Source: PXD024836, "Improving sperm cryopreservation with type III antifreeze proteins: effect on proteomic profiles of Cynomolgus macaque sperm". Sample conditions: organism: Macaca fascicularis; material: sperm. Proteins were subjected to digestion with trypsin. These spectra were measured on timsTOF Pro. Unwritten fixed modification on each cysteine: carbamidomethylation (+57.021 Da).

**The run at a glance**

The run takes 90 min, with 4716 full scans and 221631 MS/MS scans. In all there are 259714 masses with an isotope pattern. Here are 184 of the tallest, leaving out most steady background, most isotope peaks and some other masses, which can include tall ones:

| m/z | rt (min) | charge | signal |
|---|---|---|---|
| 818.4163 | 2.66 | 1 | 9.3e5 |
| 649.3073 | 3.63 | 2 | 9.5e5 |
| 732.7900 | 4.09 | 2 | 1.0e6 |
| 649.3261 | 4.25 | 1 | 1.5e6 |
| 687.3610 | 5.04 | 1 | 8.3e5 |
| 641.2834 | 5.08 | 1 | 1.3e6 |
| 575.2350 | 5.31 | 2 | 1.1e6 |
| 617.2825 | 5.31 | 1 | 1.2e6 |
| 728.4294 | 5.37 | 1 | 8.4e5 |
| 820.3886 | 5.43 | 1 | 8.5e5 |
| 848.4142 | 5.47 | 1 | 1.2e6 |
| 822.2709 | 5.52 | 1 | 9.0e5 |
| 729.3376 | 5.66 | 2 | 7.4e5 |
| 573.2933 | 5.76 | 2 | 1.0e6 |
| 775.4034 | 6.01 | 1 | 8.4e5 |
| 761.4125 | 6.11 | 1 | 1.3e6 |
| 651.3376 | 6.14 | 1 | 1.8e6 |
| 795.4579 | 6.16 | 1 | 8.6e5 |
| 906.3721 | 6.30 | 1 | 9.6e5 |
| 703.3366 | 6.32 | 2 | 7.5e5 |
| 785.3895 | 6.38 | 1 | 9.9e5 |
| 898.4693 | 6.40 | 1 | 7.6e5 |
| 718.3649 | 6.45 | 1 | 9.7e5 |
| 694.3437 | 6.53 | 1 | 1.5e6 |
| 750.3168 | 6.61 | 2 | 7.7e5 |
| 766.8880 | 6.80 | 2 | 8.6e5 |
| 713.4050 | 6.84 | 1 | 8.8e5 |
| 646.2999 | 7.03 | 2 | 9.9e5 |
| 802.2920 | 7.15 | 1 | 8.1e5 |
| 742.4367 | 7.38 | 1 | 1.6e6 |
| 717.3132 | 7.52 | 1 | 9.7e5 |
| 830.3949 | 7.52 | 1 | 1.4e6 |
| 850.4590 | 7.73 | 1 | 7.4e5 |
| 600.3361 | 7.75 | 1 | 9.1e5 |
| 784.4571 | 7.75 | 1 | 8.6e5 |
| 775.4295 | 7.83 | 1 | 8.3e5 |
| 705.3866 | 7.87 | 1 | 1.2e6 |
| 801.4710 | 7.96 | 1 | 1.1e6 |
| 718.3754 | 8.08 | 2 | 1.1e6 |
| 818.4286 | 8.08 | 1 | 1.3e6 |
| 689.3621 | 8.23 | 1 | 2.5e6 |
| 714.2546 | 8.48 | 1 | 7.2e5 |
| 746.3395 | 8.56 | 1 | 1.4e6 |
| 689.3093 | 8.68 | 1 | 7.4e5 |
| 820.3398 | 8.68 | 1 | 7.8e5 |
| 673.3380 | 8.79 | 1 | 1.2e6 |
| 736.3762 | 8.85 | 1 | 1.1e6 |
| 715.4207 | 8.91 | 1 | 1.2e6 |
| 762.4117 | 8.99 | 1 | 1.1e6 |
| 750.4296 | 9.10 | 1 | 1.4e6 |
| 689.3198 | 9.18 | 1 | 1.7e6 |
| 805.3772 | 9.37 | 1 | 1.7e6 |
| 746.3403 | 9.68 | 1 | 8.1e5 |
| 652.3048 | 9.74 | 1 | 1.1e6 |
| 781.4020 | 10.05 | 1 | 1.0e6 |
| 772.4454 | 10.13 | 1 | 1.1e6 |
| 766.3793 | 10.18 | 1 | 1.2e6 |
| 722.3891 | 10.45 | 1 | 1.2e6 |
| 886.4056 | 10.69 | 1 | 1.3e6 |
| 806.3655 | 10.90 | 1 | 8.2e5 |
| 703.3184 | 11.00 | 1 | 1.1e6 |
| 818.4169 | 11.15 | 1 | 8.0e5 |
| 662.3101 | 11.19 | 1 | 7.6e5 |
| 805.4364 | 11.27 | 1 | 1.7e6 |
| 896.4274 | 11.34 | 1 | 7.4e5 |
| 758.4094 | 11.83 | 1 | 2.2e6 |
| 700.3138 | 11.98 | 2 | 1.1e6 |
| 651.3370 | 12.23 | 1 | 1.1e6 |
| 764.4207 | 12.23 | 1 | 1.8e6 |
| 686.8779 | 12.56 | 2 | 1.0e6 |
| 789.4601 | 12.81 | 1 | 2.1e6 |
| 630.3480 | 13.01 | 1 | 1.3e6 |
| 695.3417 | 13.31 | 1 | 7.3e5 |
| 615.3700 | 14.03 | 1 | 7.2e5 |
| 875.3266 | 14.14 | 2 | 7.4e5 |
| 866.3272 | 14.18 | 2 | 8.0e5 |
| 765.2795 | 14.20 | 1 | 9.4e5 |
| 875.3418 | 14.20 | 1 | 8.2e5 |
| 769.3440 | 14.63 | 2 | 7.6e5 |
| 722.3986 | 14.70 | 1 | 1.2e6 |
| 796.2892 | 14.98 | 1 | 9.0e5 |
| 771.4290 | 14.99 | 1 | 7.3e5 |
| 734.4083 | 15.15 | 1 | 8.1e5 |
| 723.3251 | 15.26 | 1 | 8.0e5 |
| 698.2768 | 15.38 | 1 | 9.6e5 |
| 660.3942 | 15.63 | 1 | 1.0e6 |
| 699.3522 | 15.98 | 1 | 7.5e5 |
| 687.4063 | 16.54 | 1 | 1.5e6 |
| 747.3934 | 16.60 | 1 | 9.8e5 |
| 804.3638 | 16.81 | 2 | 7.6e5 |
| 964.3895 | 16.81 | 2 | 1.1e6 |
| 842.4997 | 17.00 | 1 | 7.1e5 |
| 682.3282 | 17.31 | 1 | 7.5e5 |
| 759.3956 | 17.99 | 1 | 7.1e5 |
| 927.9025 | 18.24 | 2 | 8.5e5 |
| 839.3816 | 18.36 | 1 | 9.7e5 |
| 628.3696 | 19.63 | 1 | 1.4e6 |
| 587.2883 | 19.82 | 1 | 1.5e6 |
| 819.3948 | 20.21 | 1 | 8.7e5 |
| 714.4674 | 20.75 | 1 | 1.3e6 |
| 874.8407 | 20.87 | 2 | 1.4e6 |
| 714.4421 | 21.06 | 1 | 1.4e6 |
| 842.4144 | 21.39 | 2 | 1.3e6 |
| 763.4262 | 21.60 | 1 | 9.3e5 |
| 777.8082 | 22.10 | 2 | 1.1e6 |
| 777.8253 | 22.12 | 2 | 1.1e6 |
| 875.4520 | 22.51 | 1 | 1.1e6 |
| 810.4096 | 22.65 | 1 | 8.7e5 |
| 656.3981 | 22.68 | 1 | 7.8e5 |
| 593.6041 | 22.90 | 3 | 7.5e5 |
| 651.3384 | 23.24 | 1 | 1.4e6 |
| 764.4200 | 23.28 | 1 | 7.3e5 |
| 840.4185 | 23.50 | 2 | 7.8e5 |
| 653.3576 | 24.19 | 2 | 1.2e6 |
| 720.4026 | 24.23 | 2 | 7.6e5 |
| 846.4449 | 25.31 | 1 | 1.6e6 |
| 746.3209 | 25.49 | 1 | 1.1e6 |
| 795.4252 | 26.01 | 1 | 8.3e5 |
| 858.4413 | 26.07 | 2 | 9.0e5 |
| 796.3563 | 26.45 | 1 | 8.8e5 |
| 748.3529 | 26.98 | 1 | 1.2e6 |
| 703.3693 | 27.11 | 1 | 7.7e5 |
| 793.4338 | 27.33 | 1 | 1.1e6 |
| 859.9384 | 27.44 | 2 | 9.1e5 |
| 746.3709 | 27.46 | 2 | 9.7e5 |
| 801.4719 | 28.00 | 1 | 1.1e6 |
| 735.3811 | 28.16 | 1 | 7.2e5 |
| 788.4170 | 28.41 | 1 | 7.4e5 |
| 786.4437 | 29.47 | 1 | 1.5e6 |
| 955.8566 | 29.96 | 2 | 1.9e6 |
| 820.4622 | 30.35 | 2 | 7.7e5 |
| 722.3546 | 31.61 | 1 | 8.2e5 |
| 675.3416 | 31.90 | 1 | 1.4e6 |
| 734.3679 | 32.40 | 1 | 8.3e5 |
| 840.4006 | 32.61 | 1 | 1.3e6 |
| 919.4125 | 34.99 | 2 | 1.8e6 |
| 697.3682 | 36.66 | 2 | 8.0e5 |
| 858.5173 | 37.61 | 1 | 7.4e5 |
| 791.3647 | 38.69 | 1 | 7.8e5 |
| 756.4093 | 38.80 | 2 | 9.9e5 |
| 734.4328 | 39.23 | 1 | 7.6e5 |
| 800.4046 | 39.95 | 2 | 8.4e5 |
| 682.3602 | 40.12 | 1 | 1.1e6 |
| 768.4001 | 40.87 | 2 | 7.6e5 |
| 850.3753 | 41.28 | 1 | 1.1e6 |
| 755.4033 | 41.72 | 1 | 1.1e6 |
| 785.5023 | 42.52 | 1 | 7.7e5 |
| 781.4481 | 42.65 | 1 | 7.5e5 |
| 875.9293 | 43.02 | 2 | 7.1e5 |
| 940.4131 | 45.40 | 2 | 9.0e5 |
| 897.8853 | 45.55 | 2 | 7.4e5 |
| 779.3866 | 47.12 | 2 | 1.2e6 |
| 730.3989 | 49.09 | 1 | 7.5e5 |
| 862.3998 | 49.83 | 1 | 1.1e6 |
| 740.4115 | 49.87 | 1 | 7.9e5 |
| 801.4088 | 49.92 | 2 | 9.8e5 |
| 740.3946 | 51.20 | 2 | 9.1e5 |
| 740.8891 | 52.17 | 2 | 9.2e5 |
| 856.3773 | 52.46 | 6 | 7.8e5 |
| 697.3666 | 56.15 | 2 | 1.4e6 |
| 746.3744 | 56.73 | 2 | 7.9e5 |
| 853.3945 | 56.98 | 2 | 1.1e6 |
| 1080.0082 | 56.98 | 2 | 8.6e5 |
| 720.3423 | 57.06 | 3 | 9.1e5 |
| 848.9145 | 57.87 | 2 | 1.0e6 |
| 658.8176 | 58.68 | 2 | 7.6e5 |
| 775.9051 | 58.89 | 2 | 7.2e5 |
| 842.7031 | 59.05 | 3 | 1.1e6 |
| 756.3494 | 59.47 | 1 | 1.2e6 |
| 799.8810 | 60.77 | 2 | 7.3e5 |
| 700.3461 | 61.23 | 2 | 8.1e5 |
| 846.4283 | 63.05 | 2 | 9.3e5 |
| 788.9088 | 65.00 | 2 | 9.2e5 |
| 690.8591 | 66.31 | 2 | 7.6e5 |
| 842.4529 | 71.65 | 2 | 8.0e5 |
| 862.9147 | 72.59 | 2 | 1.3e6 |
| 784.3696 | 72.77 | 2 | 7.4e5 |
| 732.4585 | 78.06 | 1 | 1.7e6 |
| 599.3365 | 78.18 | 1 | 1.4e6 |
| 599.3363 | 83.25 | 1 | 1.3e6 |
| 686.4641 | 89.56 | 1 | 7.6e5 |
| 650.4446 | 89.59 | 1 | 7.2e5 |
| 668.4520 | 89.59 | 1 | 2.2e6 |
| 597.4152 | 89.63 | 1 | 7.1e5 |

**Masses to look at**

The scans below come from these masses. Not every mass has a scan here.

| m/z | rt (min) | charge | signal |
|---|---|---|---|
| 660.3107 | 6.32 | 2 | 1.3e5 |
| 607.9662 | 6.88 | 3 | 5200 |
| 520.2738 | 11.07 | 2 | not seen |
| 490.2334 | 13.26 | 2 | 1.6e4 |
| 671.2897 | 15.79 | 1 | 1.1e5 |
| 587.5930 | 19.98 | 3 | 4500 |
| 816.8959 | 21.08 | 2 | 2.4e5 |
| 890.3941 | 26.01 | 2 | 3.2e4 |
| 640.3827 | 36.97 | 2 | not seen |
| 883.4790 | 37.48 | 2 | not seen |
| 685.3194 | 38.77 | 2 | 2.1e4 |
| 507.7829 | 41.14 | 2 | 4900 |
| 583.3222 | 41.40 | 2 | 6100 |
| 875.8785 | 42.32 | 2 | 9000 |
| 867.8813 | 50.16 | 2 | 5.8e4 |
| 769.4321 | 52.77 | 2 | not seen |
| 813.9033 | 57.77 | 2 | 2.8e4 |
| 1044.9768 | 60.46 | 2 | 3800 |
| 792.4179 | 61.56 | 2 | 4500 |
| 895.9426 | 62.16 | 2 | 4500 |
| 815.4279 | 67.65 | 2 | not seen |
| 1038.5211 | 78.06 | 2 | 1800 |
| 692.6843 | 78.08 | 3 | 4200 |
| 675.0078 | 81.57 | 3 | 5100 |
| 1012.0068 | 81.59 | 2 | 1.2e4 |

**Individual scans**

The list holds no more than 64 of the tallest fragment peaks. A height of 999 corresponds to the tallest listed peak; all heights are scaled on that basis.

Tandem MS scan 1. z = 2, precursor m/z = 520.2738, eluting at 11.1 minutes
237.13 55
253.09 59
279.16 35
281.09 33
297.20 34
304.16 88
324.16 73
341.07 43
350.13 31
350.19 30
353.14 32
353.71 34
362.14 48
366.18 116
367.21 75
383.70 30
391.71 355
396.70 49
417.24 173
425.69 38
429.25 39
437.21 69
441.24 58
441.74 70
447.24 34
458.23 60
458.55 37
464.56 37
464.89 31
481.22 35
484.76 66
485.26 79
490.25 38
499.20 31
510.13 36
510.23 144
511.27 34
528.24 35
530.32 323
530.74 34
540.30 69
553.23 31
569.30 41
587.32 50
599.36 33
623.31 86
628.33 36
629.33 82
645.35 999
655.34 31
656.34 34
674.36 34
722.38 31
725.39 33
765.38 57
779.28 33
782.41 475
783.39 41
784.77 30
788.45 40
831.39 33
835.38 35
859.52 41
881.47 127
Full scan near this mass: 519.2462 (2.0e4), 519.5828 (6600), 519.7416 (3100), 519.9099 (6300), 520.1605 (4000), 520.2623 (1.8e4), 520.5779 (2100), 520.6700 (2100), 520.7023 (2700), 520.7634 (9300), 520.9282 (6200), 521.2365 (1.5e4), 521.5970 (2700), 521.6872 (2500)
Identified fragments:
237.13	internal VH
253.09	internal HD
304.16	y2
324.16	internal SVH
391.71	y6^2+
417.24	y3
441.24	y7^2+
484.76	y8^2+
485.26	y8^2+ 13C
510.23	b5
511.27	parent-H2O^2+
530.32	y4
623.31	b6
628.33	y5-NH3
645.35	y5
765.38	y6-NH3
782.41	y6
881.47	y7
Hits:
  ASVHDIIER - 0.99

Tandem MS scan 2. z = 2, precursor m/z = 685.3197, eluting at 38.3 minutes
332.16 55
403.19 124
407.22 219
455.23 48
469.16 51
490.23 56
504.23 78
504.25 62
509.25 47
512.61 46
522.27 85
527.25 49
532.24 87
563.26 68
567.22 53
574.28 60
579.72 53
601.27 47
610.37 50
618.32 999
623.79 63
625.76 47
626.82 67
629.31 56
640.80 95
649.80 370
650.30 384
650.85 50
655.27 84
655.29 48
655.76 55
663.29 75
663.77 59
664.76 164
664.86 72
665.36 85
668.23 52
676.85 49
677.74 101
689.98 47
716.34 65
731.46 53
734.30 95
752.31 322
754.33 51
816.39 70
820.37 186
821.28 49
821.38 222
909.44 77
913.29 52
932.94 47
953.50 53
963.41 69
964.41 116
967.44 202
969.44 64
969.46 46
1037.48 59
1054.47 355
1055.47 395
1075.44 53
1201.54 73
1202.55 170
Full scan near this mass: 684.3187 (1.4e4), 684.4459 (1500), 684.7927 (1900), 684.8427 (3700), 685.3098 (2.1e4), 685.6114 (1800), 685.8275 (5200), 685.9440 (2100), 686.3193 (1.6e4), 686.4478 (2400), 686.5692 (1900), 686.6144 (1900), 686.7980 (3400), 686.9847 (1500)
Identified fragments:
332.16	internal PFS
403.19	b4
407.22	y3
504.23	y4-NH3
601.27	y10^2+
618.32	y5
640.80	y11-H2O^2+
649.80	y11^2+
650.30	y11^2+ 13C
734.30	b7-H2O
752.31	b7
820.37	y7
963.41	b9
967.44	y8
1054.47	y9
1055.47	y9 13C
1201.54	y10
Hits:
  APFSFSDPNPYK - 0.99

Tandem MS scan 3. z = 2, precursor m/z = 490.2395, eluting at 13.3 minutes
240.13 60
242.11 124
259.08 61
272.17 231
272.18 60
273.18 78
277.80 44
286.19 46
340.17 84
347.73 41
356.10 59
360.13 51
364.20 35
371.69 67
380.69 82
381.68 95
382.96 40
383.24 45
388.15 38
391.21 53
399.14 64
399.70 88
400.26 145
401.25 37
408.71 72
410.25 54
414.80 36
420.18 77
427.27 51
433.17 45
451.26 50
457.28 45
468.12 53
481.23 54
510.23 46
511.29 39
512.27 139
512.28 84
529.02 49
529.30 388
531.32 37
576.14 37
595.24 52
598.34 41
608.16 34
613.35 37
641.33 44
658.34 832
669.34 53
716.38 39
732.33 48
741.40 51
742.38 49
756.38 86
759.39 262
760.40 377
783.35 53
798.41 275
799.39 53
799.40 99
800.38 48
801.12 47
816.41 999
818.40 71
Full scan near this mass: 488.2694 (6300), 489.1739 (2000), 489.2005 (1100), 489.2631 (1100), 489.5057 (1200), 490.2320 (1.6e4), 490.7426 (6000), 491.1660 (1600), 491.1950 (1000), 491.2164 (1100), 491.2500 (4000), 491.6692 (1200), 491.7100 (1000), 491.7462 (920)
Identified fragments:
272.17	y2
399.70	y7-H2O^2+
400.26	y3
408.71	y7^2+
433.17	b4-H2O
481.23	parent-H2O^2+
511.29	y4-H2O
512.28	y4-NH3
529.30	y4
658.34	y5
759.39	y6
798.41	y7-H2O
799.39	y7-NH3
816.41	y7
Hits:
  YGTEEKPR - 0.99

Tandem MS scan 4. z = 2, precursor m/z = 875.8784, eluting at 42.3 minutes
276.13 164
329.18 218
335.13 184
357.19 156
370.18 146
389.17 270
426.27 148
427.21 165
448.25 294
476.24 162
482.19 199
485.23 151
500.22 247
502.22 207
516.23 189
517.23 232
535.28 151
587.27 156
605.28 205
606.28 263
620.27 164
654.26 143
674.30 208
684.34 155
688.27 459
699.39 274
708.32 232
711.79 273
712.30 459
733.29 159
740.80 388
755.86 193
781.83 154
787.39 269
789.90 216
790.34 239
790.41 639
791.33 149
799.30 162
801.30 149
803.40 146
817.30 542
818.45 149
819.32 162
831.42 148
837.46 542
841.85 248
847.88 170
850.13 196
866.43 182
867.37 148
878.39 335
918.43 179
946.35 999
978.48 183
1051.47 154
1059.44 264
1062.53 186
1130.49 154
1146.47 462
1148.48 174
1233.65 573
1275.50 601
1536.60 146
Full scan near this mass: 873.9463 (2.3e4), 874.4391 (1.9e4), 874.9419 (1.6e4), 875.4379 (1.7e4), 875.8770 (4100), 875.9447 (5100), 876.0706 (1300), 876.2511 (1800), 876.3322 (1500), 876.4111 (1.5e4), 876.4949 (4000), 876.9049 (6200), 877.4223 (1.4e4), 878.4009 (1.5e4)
Identified fragments:
329.18	b4
448.25	a5
476.24	b5
587.27	b6-H2O
605.28	b6
674.30	b7-H2O
688.27	y5
711.79	y11^2+
787.39	b8-H2O
799.30	y6-H2O
946.35	y7
1059.44	y8
1146.47	y9
1275.50	y10
Hits:
  ATVGFESLEECYM[Oxidation]AK - 0.90

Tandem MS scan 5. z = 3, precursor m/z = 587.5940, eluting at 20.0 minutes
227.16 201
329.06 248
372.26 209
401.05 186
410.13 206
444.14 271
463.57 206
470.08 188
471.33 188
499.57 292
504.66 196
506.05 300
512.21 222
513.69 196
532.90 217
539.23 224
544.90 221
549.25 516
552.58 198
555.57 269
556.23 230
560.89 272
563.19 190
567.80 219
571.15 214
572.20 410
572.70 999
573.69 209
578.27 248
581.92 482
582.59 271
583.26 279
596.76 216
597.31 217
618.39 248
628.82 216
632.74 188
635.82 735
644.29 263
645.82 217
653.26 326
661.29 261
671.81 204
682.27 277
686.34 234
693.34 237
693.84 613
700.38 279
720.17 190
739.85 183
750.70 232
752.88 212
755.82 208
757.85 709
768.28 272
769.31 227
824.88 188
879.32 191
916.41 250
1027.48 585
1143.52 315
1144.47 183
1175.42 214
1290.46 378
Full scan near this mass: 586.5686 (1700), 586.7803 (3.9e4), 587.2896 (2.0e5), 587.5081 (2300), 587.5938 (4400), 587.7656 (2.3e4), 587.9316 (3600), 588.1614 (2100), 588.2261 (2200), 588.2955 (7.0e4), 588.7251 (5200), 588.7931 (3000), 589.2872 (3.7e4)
Identified fragments:
372.26	y3
471.33	y4
549.25	y13^3+
563.19	b9-H2O^2+
572.20	b9^2+
581.92	parent-NH3^3+
618.39	y5
635.82	y10^2+
693.34	y11^2+
1290.46	b10
Hits:
  DMEDHRDEDFVKPK - 0.85

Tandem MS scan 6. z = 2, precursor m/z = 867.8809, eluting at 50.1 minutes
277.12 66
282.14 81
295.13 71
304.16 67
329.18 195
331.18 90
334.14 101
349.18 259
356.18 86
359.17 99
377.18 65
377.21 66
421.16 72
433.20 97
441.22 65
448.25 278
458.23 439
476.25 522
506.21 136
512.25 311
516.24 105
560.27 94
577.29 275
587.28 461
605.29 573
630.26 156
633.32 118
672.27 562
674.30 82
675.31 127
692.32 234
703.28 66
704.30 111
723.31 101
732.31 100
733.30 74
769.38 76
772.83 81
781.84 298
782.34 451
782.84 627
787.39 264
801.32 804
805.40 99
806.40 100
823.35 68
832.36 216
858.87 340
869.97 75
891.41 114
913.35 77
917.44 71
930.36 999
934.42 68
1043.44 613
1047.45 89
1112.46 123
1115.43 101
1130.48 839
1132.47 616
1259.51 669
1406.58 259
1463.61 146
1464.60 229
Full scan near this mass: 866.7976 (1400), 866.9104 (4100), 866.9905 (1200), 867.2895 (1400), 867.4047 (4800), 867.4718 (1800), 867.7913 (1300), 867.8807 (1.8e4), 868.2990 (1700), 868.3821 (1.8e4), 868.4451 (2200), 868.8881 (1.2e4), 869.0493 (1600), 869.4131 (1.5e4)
Compared with scan 4, the neutral mass is about 16.00 Da lighter. The peaks in common include scan 4's b4, b5 and b6. Moved by the same mass: scan 4's y5 to 672.27, y7 to 930.36, y8 to 1043.44, y9 to 1130.48, y10 to 1259.51.
Identified fragments:
329.18	b4
334.14	internal GFE
349.18	y3
448.25	a5
458.23	b5-H2O
476.25	b5
512.25	y4
577.29	a6
587.28	b6-H2O
605.29	b6
630.26	y10^2+
672.27	y5
674.30	b7-H2O
692.32	b7
723.31	y12-H2O^2+
732.31	y12^2+
772.83	y13-H2O^2+
781.84	y13^2+
782.34	y13^2+ 13C
782.84	y13^2+ 13C2
787.39	b8-H2O
801.32	y6
805.40	b8
806.40	b8 13C
823.35	y14-H2O^2+
832.36	y14^2+
858.87	parent-H2O^2+
913.35	y7-NH3
930.36	y7
1043.44	y8
1112.46	y9-H2O
1130.48	y9
1259.51	y10
1406.58	y11
1463.61	y12
Hits:
  ATVGFESLEECYMAK - 0.99

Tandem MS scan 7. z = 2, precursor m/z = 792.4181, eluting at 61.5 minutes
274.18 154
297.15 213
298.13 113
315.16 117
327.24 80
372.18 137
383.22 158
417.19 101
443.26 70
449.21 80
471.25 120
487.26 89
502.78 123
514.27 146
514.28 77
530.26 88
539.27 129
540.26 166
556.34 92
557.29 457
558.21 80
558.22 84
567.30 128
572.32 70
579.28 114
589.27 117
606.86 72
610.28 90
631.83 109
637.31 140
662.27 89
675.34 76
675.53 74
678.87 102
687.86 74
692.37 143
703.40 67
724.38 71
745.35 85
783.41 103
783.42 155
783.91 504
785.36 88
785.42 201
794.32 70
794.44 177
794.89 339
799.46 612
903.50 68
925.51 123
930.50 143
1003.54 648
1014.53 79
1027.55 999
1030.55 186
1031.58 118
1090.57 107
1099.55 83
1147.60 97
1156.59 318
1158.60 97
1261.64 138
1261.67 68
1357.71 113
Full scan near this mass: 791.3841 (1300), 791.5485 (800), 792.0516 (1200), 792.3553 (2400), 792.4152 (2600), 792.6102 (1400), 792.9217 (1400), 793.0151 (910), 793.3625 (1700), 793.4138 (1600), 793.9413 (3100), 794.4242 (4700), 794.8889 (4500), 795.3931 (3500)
Identified fragments:
274.18	y2
297.15	b3-H2O
315.16	b3
372.18	y3-NH3
514.28	y9^2+
539.27	b5-H2O
540.26	b5-NH3
557.29	b5
637.31	b6-NH3
678.87	y12^2+
783.42	parent-H2O^2+
783.91	parent-NH3^2+
799.46	y7
930.50	y8
1027.55	y9
1156.59	y10
Hits:
  QVSIEPMPSLLDVR - 0.99

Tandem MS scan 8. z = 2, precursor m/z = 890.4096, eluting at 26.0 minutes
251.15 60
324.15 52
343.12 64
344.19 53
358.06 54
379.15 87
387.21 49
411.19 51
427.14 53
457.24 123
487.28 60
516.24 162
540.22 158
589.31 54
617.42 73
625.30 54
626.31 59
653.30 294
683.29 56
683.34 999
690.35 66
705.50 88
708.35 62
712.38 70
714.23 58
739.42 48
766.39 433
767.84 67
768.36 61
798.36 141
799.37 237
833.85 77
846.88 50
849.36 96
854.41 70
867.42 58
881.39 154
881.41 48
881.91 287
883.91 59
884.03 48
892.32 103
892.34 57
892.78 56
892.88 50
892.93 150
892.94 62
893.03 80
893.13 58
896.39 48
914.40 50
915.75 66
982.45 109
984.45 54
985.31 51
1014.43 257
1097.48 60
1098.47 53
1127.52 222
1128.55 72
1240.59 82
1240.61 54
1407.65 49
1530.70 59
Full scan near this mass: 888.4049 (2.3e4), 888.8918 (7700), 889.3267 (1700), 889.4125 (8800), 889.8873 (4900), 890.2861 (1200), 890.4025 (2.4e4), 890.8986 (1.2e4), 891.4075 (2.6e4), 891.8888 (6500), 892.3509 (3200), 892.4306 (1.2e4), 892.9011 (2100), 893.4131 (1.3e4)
Identified fragments:
251.15	b2
457.24	y5
516.24	internal LCEI
540.22	b4
625.30	a5
653.30	b5
683.34	y7
766.39	b6
767.84	b14^2+
798.36	y8
867.42	b7
881.41	parent-H2O^2+
881.91	parent-NH3^2+
982.45	b8
1014.43	y10
1097.48	b9
1127.52	y11
1240.61	y12
Hits:
  HLCEILTDDPEGGPAR - 0.99

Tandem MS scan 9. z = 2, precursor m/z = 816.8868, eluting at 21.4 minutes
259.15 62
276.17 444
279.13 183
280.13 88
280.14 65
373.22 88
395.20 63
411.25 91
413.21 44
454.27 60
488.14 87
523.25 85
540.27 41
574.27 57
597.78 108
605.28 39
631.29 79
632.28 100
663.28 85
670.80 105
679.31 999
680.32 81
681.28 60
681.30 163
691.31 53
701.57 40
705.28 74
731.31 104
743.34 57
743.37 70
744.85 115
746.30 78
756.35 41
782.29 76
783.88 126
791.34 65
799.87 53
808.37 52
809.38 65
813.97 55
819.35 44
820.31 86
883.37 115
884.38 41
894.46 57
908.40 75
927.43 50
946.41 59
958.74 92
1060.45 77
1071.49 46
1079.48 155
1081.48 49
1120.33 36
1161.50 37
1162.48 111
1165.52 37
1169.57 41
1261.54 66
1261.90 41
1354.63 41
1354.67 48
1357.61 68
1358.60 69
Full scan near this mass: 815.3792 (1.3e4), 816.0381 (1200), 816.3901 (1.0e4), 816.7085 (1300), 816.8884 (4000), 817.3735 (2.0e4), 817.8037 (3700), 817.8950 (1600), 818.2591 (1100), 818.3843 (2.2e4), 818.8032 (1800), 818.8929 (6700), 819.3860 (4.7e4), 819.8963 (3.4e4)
Identified fragments:
259.15	b2-NH3
276.17	b2
279.13	y2
454.27	b4-H2O
670.80	y11-NH3^2+
679.31	y11^2+
705.28	y5
743.37	y12^2+
808.37	parent-NH3^2+
946.41	y7
1060.45	y8
1161.50	y9
1354.67	b11
1357.61	y11
Hits:
  FKPVTNQIECHPY - 0.99

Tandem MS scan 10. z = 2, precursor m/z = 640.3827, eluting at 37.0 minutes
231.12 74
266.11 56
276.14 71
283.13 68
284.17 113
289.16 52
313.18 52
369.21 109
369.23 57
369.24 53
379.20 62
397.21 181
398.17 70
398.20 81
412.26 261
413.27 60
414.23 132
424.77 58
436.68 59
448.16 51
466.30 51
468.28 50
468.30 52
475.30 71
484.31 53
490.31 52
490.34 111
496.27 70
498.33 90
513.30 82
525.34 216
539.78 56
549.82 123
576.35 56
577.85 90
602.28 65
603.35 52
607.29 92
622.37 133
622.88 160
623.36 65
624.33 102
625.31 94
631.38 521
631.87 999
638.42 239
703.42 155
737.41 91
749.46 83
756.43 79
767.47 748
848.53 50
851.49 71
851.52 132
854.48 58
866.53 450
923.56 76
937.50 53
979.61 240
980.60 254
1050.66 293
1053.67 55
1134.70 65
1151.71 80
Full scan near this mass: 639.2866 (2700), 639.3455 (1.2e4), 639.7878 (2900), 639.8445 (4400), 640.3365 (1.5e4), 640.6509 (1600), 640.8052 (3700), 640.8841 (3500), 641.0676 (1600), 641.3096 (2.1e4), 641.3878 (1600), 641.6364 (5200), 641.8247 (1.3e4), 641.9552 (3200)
Identified fragments:
283.13	b3-H2O
284.17	y2
397.21	b4-NH3
412.26	y3
414.23	b4
424.77	y7-H2O^2+
490.31	y8^2+
496.27	b5-NH3
513.30	b5
525.34	y4
576.35	y10^2+
624.33	b6-H2O
625.31	b6-NH3
631.38	parent-H2O^2+
631.87	parent-NH3^2+
638.42	y5
737.41	b7-H2O
749.46	y6-H2O
767.47	y6
848.53	y7-H2O
851.49	b8-NH3
866.53	y7
979.61	y8
1050.66	y9
1134.70	y10-NH3
1151.71	y10
Hits:
  QTALVELLKHK - 0.99

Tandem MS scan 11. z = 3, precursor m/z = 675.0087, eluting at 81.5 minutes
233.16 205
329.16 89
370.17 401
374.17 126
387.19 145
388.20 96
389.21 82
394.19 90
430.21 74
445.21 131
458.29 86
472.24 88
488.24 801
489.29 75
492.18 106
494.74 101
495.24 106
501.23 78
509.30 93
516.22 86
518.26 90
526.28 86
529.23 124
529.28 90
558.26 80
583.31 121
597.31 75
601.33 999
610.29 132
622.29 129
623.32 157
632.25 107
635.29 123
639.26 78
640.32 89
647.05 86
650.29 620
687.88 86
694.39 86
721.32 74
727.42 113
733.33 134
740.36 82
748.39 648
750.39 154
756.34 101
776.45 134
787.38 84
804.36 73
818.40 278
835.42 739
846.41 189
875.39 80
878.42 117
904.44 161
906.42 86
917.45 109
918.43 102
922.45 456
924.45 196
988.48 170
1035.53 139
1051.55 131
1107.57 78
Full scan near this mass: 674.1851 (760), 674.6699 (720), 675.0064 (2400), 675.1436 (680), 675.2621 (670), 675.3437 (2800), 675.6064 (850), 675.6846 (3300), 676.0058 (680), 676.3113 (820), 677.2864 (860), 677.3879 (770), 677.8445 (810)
Identified fragments:
233.16	a2
370.17	y3-NH3
387.19	y3
389.21	b4
472.24	b5-H2O
488.24	y4
583.31	y5-H2O
601.33	y5
622.29	a6
650.29	b6
748.39	y6
818.40	y7-NH3
835.42	y7
846.41	b8
904.44	y8-H2O
917.45	b9
922.45	y8
988.48	b10
1035.53	y9
Hits:
  LFGATCPVAALSSFLTPDR - 0.99

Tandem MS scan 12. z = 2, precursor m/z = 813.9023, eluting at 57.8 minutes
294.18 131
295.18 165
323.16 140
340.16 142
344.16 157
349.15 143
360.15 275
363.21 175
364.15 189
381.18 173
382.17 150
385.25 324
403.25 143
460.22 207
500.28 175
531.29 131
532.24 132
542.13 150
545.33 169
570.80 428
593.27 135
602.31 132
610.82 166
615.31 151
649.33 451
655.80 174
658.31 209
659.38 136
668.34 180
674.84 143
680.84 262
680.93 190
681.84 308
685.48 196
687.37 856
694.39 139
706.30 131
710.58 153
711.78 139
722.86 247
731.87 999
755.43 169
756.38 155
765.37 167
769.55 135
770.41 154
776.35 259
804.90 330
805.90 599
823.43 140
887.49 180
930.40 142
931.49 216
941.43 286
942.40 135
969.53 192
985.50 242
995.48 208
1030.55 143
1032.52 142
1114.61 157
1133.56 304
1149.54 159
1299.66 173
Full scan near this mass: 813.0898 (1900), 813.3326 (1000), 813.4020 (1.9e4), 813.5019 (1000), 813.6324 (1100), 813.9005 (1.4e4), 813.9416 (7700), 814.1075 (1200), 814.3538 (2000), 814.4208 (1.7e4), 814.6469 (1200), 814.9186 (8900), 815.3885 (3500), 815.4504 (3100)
Identified fragments:
349.15	b3
360.15	internal PFD
364.15	y3-NH3
381.18	y3
460.22	b4-NH3
615.31	b11-NH3^2+
659.38	a6
680.84	b12^2+
687.37	b6
722.86	b13-NH3^2+
804.90	parent-H2O^2+
931.49	b8
1133.56	b10
Hits:
  YGQKPLPFDSLNTF - 0.65

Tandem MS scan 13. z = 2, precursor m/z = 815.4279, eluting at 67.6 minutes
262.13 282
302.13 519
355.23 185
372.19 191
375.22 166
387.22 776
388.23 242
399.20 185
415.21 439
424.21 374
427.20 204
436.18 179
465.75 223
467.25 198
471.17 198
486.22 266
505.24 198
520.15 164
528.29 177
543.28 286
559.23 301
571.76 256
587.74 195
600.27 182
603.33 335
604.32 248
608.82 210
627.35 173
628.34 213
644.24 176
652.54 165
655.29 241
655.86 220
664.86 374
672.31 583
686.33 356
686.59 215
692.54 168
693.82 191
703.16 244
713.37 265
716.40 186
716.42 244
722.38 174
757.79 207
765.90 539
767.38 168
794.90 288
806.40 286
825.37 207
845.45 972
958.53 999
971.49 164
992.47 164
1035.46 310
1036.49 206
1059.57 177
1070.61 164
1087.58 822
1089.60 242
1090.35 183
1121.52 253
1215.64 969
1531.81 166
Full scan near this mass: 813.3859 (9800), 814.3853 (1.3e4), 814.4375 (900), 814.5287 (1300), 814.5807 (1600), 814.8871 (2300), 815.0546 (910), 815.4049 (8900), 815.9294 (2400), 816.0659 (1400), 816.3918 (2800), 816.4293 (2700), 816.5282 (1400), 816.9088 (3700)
Identified fragments:
302.13	b3
375.22	y3
387.22	a4
415.21	b4
486.22	internal DIQE
543.28	b5
603.33	y5
655.29	b6-NH3
655.86	y11-H2O^2+
664.86	y11^2+
672.31	b6
713.37	y12-H2O^2+
716.42	y6
722.38	y12^2+
765.90	y13^2+
767.38	b7-H2O
845.45	y7
958.53	y8
1087.58	y9
1215.64	y10
Hits:
  VSDIQELELDLIDK - 0.99

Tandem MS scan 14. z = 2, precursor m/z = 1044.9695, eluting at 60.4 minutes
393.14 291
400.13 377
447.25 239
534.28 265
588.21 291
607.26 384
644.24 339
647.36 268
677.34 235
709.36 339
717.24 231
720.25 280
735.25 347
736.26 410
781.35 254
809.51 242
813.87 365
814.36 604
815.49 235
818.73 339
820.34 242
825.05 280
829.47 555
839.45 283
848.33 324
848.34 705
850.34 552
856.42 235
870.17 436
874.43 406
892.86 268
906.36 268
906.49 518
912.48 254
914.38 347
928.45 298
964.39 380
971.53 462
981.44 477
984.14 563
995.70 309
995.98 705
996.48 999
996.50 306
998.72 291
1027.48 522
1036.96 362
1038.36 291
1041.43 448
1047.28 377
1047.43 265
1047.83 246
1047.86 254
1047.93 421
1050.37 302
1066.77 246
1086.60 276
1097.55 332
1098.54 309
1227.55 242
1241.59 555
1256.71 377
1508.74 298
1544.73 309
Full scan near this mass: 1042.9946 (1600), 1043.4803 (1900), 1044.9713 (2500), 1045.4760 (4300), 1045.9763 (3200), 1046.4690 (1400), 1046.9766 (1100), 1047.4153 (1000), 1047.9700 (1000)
Identified fragments:
447.25	y4
588.21	b6-H2O
647.36	y6
717.24	b7-H2O
735.25	b7
813.87	y15-NH3^2+
814.36	y7
820.34	a8
829.47	y8-H3PO4
848.34	b8
995.98	parent-H3PO4^2+
996.48	parent-H3PO4^2+ 13C
1086.60	y11-H3PO4
1097.55	y10
1241.59	y12
1256.71	y13-H3PO4
Hits:
  AGDTTCEIGSGILS[Phospho]LSNVSK - 0.90

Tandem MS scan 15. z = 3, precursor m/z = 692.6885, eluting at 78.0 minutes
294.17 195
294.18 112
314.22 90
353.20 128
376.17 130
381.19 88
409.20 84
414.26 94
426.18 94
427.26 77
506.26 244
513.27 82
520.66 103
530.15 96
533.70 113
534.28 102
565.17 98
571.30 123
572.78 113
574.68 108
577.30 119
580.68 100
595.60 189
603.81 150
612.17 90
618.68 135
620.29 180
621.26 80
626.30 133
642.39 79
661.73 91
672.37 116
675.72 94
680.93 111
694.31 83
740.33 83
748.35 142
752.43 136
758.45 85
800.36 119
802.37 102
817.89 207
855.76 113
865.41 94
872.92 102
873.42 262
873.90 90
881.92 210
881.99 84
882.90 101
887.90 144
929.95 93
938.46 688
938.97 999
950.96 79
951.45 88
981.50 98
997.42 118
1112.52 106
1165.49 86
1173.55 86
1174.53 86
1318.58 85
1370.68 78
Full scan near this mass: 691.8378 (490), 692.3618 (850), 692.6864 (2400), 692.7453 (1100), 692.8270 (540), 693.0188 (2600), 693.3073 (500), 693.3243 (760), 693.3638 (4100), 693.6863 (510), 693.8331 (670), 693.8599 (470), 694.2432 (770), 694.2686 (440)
Identified fragments:
294.18	y2
409.20	y3
506.26	y4
620.29	y5
748.35	y6
817.89	y13^2+
872.92	y14-H2O^2+
873.42	y14-NH3^2+
881.92	y14^2+
929.95	y15-NH3^2+
938.46	y15^2+
938.97	y15^2+ 13C
Hits:
  TVIQNVLHEFFQNPDFK - 0.90

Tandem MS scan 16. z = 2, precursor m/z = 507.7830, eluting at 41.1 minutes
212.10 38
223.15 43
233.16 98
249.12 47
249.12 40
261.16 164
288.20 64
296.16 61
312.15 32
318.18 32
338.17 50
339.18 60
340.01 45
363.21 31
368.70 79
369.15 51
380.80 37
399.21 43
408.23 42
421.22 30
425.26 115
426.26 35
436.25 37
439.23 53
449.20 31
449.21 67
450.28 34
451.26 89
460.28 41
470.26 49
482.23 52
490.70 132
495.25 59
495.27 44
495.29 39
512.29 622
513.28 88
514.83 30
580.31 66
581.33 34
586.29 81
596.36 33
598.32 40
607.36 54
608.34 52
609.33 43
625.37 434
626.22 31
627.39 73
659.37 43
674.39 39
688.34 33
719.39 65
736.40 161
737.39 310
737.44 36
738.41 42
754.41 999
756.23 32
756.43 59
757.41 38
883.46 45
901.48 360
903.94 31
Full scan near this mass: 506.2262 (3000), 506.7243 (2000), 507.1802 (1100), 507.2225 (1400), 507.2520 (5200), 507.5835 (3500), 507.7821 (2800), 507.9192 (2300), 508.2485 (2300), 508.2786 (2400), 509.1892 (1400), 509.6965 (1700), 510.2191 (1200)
Identified fragments:
233.16	a2
261.16	b2
288.20	y2
368.70	y6-H2O^2+
408.23	y3-NH3
425.26	y3
451.26	internal ISHL
495.27	y4-NH3
512.29	y4
607.36	y5-H2O
608.34	y5-NH3
625.37	y5
736.40	y6-H2O
737.39	y6-NH3
754.41	y6
883.46	y7-H2O
901.48	y7
Hits:
  LFEISHLR - 0.99

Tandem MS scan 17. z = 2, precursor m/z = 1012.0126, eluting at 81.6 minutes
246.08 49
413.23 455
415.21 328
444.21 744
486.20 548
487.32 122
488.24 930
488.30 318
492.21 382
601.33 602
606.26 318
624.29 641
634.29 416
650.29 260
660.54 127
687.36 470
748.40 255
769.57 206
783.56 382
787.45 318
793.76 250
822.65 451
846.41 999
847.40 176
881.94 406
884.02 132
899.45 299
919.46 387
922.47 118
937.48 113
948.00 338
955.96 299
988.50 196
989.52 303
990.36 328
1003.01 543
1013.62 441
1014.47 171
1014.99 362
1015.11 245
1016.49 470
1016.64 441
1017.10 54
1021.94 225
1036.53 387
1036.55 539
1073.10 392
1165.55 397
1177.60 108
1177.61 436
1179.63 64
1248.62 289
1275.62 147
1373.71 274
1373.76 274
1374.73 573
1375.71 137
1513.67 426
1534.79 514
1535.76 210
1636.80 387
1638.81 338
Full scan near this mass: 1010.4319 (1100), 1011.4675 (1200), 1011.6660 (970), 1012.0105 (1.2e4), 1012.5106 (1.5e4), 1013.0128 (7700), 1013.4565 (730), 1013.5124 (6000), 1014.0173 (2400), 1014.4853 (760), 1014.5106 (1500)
Same neutral mass as scan 11, at another charge and at about the same time. The peaks in common include scan 11's b6, b8, b10, y5, y6 and y8.
Identified fragments:
601.33	y5
650.29	b6
748.40	y6
846.41	b8
881.94	y17^2+
899.45	b9-H2O
922.47	y8
988.50	b10
1003.01	parent-H2O^2+
1177.61	y11
1275.62	b13
1373.76	y13
1535.76	b15
Hits:
  LFGATCPVAALSSFLTPDR - 0.90

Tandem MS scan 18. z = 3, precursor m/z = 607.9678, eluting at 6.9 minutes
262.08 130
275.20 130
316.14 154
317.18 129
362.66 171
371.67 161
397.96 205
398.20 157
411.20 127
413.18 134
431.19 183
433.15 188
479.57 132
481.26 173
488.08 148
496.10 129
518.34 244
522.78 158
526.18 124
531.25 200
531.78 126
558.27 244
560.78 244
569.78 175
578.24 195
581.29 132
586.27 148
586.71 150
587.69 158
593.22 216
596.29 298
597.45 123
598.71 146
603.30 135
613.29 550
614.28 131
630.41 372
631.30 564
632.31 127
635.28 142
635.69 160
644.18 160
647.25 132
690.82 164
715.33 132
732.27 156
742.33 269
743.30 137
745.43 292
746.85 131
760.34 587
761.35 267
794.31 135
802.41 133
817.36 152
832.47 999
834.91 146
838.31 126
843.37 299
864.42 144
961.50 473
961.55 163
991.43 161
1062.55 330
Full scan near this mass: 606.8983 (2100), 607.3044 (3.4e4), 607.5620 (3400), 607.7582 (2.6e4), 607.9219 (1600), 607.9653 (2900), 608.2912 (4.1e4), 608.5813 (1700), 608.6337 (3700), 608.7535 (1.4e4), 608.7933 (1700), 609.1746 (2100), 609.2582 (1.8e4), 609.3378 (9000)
Identified fragments:
275.20	y2
371.67	b7-H2O^2+
431.19	b8^2+
433.15	internal TESD
481.26	y8^2+
522.78	y9-H2O^2+
531.78	y9^2+
603.30	a6
613.29	b6-H2O
630.41	y5
631.30	b6
742.33	b7-H2O
743.30	b7-NH3
745.43	y6
760.34	b7
832.47	y7
843.37	b8-H2O
961.50	y8
1062.55	y9
Hits:
  KNAESTETESDLELKK - 0.90

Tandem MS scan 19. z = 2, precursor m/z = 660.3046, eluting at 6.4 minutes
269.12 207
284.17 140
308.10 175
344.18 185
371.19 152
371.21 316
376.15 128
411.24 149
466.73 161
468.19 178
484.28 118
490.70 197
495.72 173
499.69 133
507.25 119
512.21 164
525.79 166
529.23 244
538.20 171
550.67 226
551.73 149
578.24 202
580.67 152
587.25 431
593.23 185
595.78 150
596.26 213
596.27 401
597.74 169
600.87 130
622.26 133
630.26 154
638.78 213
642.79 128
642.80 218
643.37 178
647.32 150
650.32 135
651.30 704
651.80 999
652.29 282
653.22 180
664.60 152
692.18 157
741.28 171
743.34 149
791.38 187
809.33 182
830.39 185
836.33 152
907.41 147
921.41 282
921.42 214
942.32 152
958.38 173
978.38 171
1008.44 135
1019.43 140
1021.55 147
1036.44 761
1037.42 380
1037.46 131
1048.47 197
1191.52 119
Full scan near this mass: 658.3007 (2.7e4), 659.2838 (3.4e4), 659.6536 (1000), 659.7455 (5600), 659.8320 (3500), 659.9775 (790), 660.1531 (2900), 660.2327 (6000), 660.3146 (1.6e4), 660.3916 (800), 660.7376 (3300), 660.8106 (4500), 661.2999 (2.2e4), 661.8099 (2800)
Identified fragments:
269.12	b2-NH3
284.17	y2
371.21	y3
484.28	y4
512.21	b4-NH3
529.23	b4
578.24	b9-H2O^2+
587.25	b9^2+
595.78	y9^2+
651.30	parent-H2O^2+
651.80	parent-NH3^2+
791.38	y6
836.33	b6
1008.44	a8
1019.43	b8-NH3
1036.44	b8
Hits:
  ERNECFLSHK - 0.95

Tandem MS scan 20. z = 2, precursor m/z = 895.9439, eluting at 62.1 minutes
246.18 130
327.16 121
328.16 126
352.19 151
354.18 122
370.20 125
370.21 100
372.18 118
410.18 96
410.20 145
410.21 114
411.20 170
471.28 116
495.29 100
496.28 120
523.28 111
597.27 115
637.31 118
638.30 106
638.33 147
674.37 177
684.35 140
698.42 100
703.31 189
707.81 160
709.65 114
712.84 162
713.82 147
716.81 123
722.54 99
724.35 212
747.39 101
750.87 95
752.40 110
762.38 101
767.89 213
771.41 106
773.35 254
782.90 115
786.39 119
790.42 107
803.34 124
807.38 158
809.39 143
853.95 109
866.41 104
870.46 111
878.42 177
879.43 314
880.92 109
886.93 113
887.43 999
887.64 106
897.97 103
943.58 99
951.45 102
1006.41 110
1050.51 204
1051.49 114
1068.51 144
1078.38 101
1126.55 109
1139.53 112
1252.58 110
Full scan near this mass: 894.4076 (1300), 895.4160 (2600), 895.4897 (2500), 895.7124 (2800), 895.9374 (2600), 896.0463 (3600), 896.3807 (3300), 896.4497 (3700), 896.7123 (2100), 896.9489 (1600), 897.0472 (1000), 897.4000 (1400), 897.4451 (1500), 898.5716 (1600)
Identified fragments:
246.18	y2
370.21	b3
410.20	b4-NH3
523.28	b5-NH3
767.89	y14^2+
887.43	parent-NH3^2+
1050.51	y9
Hits:
  QQLGLNSTCDDSILVK - 0.45

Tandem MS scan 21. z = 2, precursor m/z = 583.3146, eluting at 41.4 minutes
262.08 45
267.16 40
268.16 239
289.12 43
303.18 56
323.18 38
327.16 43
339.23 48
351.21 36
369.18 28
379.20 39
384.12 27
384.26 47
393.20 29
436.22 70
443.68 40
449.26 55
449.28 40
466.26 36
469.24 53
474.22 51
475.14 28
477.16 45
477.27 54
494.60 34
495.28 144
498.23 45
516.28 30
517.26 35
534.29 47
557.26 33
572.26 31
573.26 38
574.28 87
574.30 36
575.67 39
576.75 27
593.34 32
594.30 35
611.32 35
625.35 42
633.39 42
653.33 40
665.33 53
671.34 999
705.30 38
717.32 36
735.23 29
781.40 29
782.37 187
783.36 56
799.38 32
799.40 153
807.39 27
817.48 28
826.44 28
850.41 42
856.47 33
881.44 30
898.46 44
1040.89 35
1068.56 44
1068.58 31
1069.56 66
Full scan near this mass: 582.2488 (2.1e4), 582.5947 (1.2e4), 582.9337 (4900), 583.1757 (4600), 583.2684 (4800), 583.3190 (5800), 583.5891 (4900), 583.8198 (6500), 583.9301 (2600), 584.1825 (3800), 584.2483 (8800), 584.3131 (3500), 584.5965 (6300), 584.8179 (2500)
Identified fragments:
268.16	b3
303.18	y2
327.16	y6-H2O^2+
477.27	b5-H2O
495.28	b5
517.26	y4
557.26	y5-NH3
574.30	y5
653.33	y6-H2O
671.34	y6
781.40	y7-H2O
782.37	y7-NH3
799.40	y7
881.44	y8-NH3
898.46	y8
1068.58	y10
Hits:
  PGLVQPGVDQR - 0.99

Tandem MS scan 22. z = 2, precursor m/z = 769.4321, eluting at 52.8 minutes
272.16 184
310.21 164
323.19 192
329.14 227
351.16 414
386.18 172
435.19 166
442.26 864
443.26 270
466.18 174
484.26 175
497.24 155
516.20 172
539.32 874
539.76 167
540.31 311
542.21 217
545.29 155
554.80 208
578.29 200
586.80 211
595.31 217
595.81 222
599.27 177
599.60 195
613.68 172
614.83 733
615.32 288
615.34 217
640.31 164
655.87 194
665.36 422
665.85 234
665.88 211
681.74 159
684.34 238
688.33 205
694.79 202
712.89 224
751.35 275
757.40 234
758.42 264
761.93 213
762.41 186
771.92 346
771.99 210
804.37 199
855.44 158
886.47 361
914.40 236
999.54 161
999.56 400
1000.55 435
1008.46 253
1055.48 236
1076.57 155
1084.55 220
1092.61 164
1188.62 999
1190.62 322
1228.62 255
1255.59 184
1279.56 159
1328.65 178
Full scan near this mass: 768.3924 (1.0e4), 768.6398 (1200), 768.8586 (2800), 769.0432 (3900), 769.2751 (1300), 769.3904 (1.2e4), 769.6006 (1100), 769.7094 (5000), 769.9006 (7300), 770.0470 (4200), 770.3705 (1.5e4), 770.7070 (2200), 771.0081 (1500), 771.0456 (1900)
Identified fragments:
310.21	b3
442.26	y4
539.32	y5
614.83	y10^2+
712.89	y12^2+
886.47	b7
999.56	b8
1000.55	b8 13C
Hits:
  IPVHYYLIPPPTK - 0.45

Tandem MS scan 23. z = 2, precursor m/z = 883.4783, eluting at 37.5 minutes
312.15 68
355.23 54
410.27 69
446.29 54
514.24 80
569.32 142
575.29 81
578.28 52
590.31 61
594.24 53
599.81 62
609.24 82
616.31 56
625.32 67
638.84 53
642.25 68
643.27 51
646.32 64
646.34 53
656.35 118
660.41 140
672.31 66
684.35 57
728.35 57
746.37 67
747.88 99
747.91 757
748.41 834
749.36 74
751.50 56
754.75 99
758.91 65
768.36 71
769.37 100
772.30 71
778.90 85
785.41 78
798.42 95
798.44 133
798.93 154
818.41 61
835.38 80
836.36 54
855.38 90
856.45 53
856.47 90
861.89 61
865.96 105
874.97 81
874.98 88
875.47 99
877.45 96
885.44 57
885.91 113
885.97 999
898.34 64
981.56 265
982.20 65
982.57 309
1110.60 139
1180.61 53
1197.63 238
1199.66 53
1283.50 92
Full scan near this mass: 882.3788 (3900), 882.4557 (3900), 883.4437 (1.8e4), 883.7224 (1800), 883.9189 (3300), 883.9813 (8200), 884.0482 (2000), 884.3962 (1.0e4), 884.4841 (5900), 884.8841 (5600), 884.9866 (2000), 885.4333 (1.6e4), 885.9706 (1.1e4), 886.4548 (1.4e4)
Identified fragments:
446.29	y4
514.24	internal PSLSE
569.32	b6
590.31	y11-H2O^2+
656.35	b7
660.41	y6
747.91	y14^2+
748.41	y14^2+ 13C
785.41	b8
798.44	y15^2+
874.97	parent-NH3^2+
875.47	parent-NH3^2+ 13C
981.56	y9
982.57	y9 13C
1110.60	y10
1180.61	y11-NH3
1197.63	y11
Hits:
  GLTPSLSEPHSTLVTVK - 0.90

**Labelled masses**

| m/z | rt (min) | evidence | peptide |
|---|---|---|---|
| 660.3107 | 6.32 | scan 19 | ERNECFLSHK |
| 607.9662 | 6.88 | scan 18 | KNAESTETESDLELKK |
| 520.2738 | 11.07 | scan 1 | ASVHDIIER |
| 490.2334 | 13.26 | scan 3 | YGTEEKPR |
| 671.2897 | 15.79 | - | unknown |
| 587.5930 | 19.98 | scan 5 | DMEDHRDEDFVKPK |
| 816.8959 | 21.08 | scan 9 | FKPVTNQIECHPY |
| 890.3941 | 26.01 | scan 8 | HLCEILTDDPEGGPAR |
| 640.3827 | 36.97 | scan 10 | QTALVELLKHK |
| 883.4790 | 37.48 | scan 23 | GLTPSLSEPHSTLVTVK |
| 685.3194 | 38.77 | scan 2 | APFSFSDPNPYK |
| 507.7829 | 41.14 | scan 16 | LFEISHLR |
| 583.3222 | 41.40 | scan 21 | PGLVQPGVDQR |
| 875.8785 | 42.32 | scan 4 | ATVGFESLEECYM[Oxidation]AK |
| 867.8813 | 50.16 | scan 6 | ATVGFESLEECYMAK |
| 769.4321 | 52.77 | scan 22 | IPVHYYLIPPPTK (only a guess) |
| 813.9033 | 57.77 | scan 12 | YGQKPLPFDSLNTF (uncertain) |
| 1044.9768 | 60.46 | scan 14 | AGDTTCEIGSGILS[Phospho]LSNVSK |
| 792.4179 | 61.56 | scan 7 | QVSIEPMPSLLDVR |
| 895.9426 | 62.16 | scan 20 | QQLGLNSTCDDSILVK (only a guess) |
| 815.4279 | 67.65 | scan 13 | VSDIQELELDLIDK |
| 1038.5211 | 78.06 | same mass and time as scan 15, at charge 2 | TVIQNVLHEFFQNPDFK |
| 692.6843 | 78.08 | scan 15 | TVIQNVLHEFFQNPDFK |
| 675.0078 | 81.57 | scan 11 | LFGATCPVAALSSFLTPDR |
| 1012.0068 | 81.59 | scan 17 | LFGATCPVAALSSFLTPDR |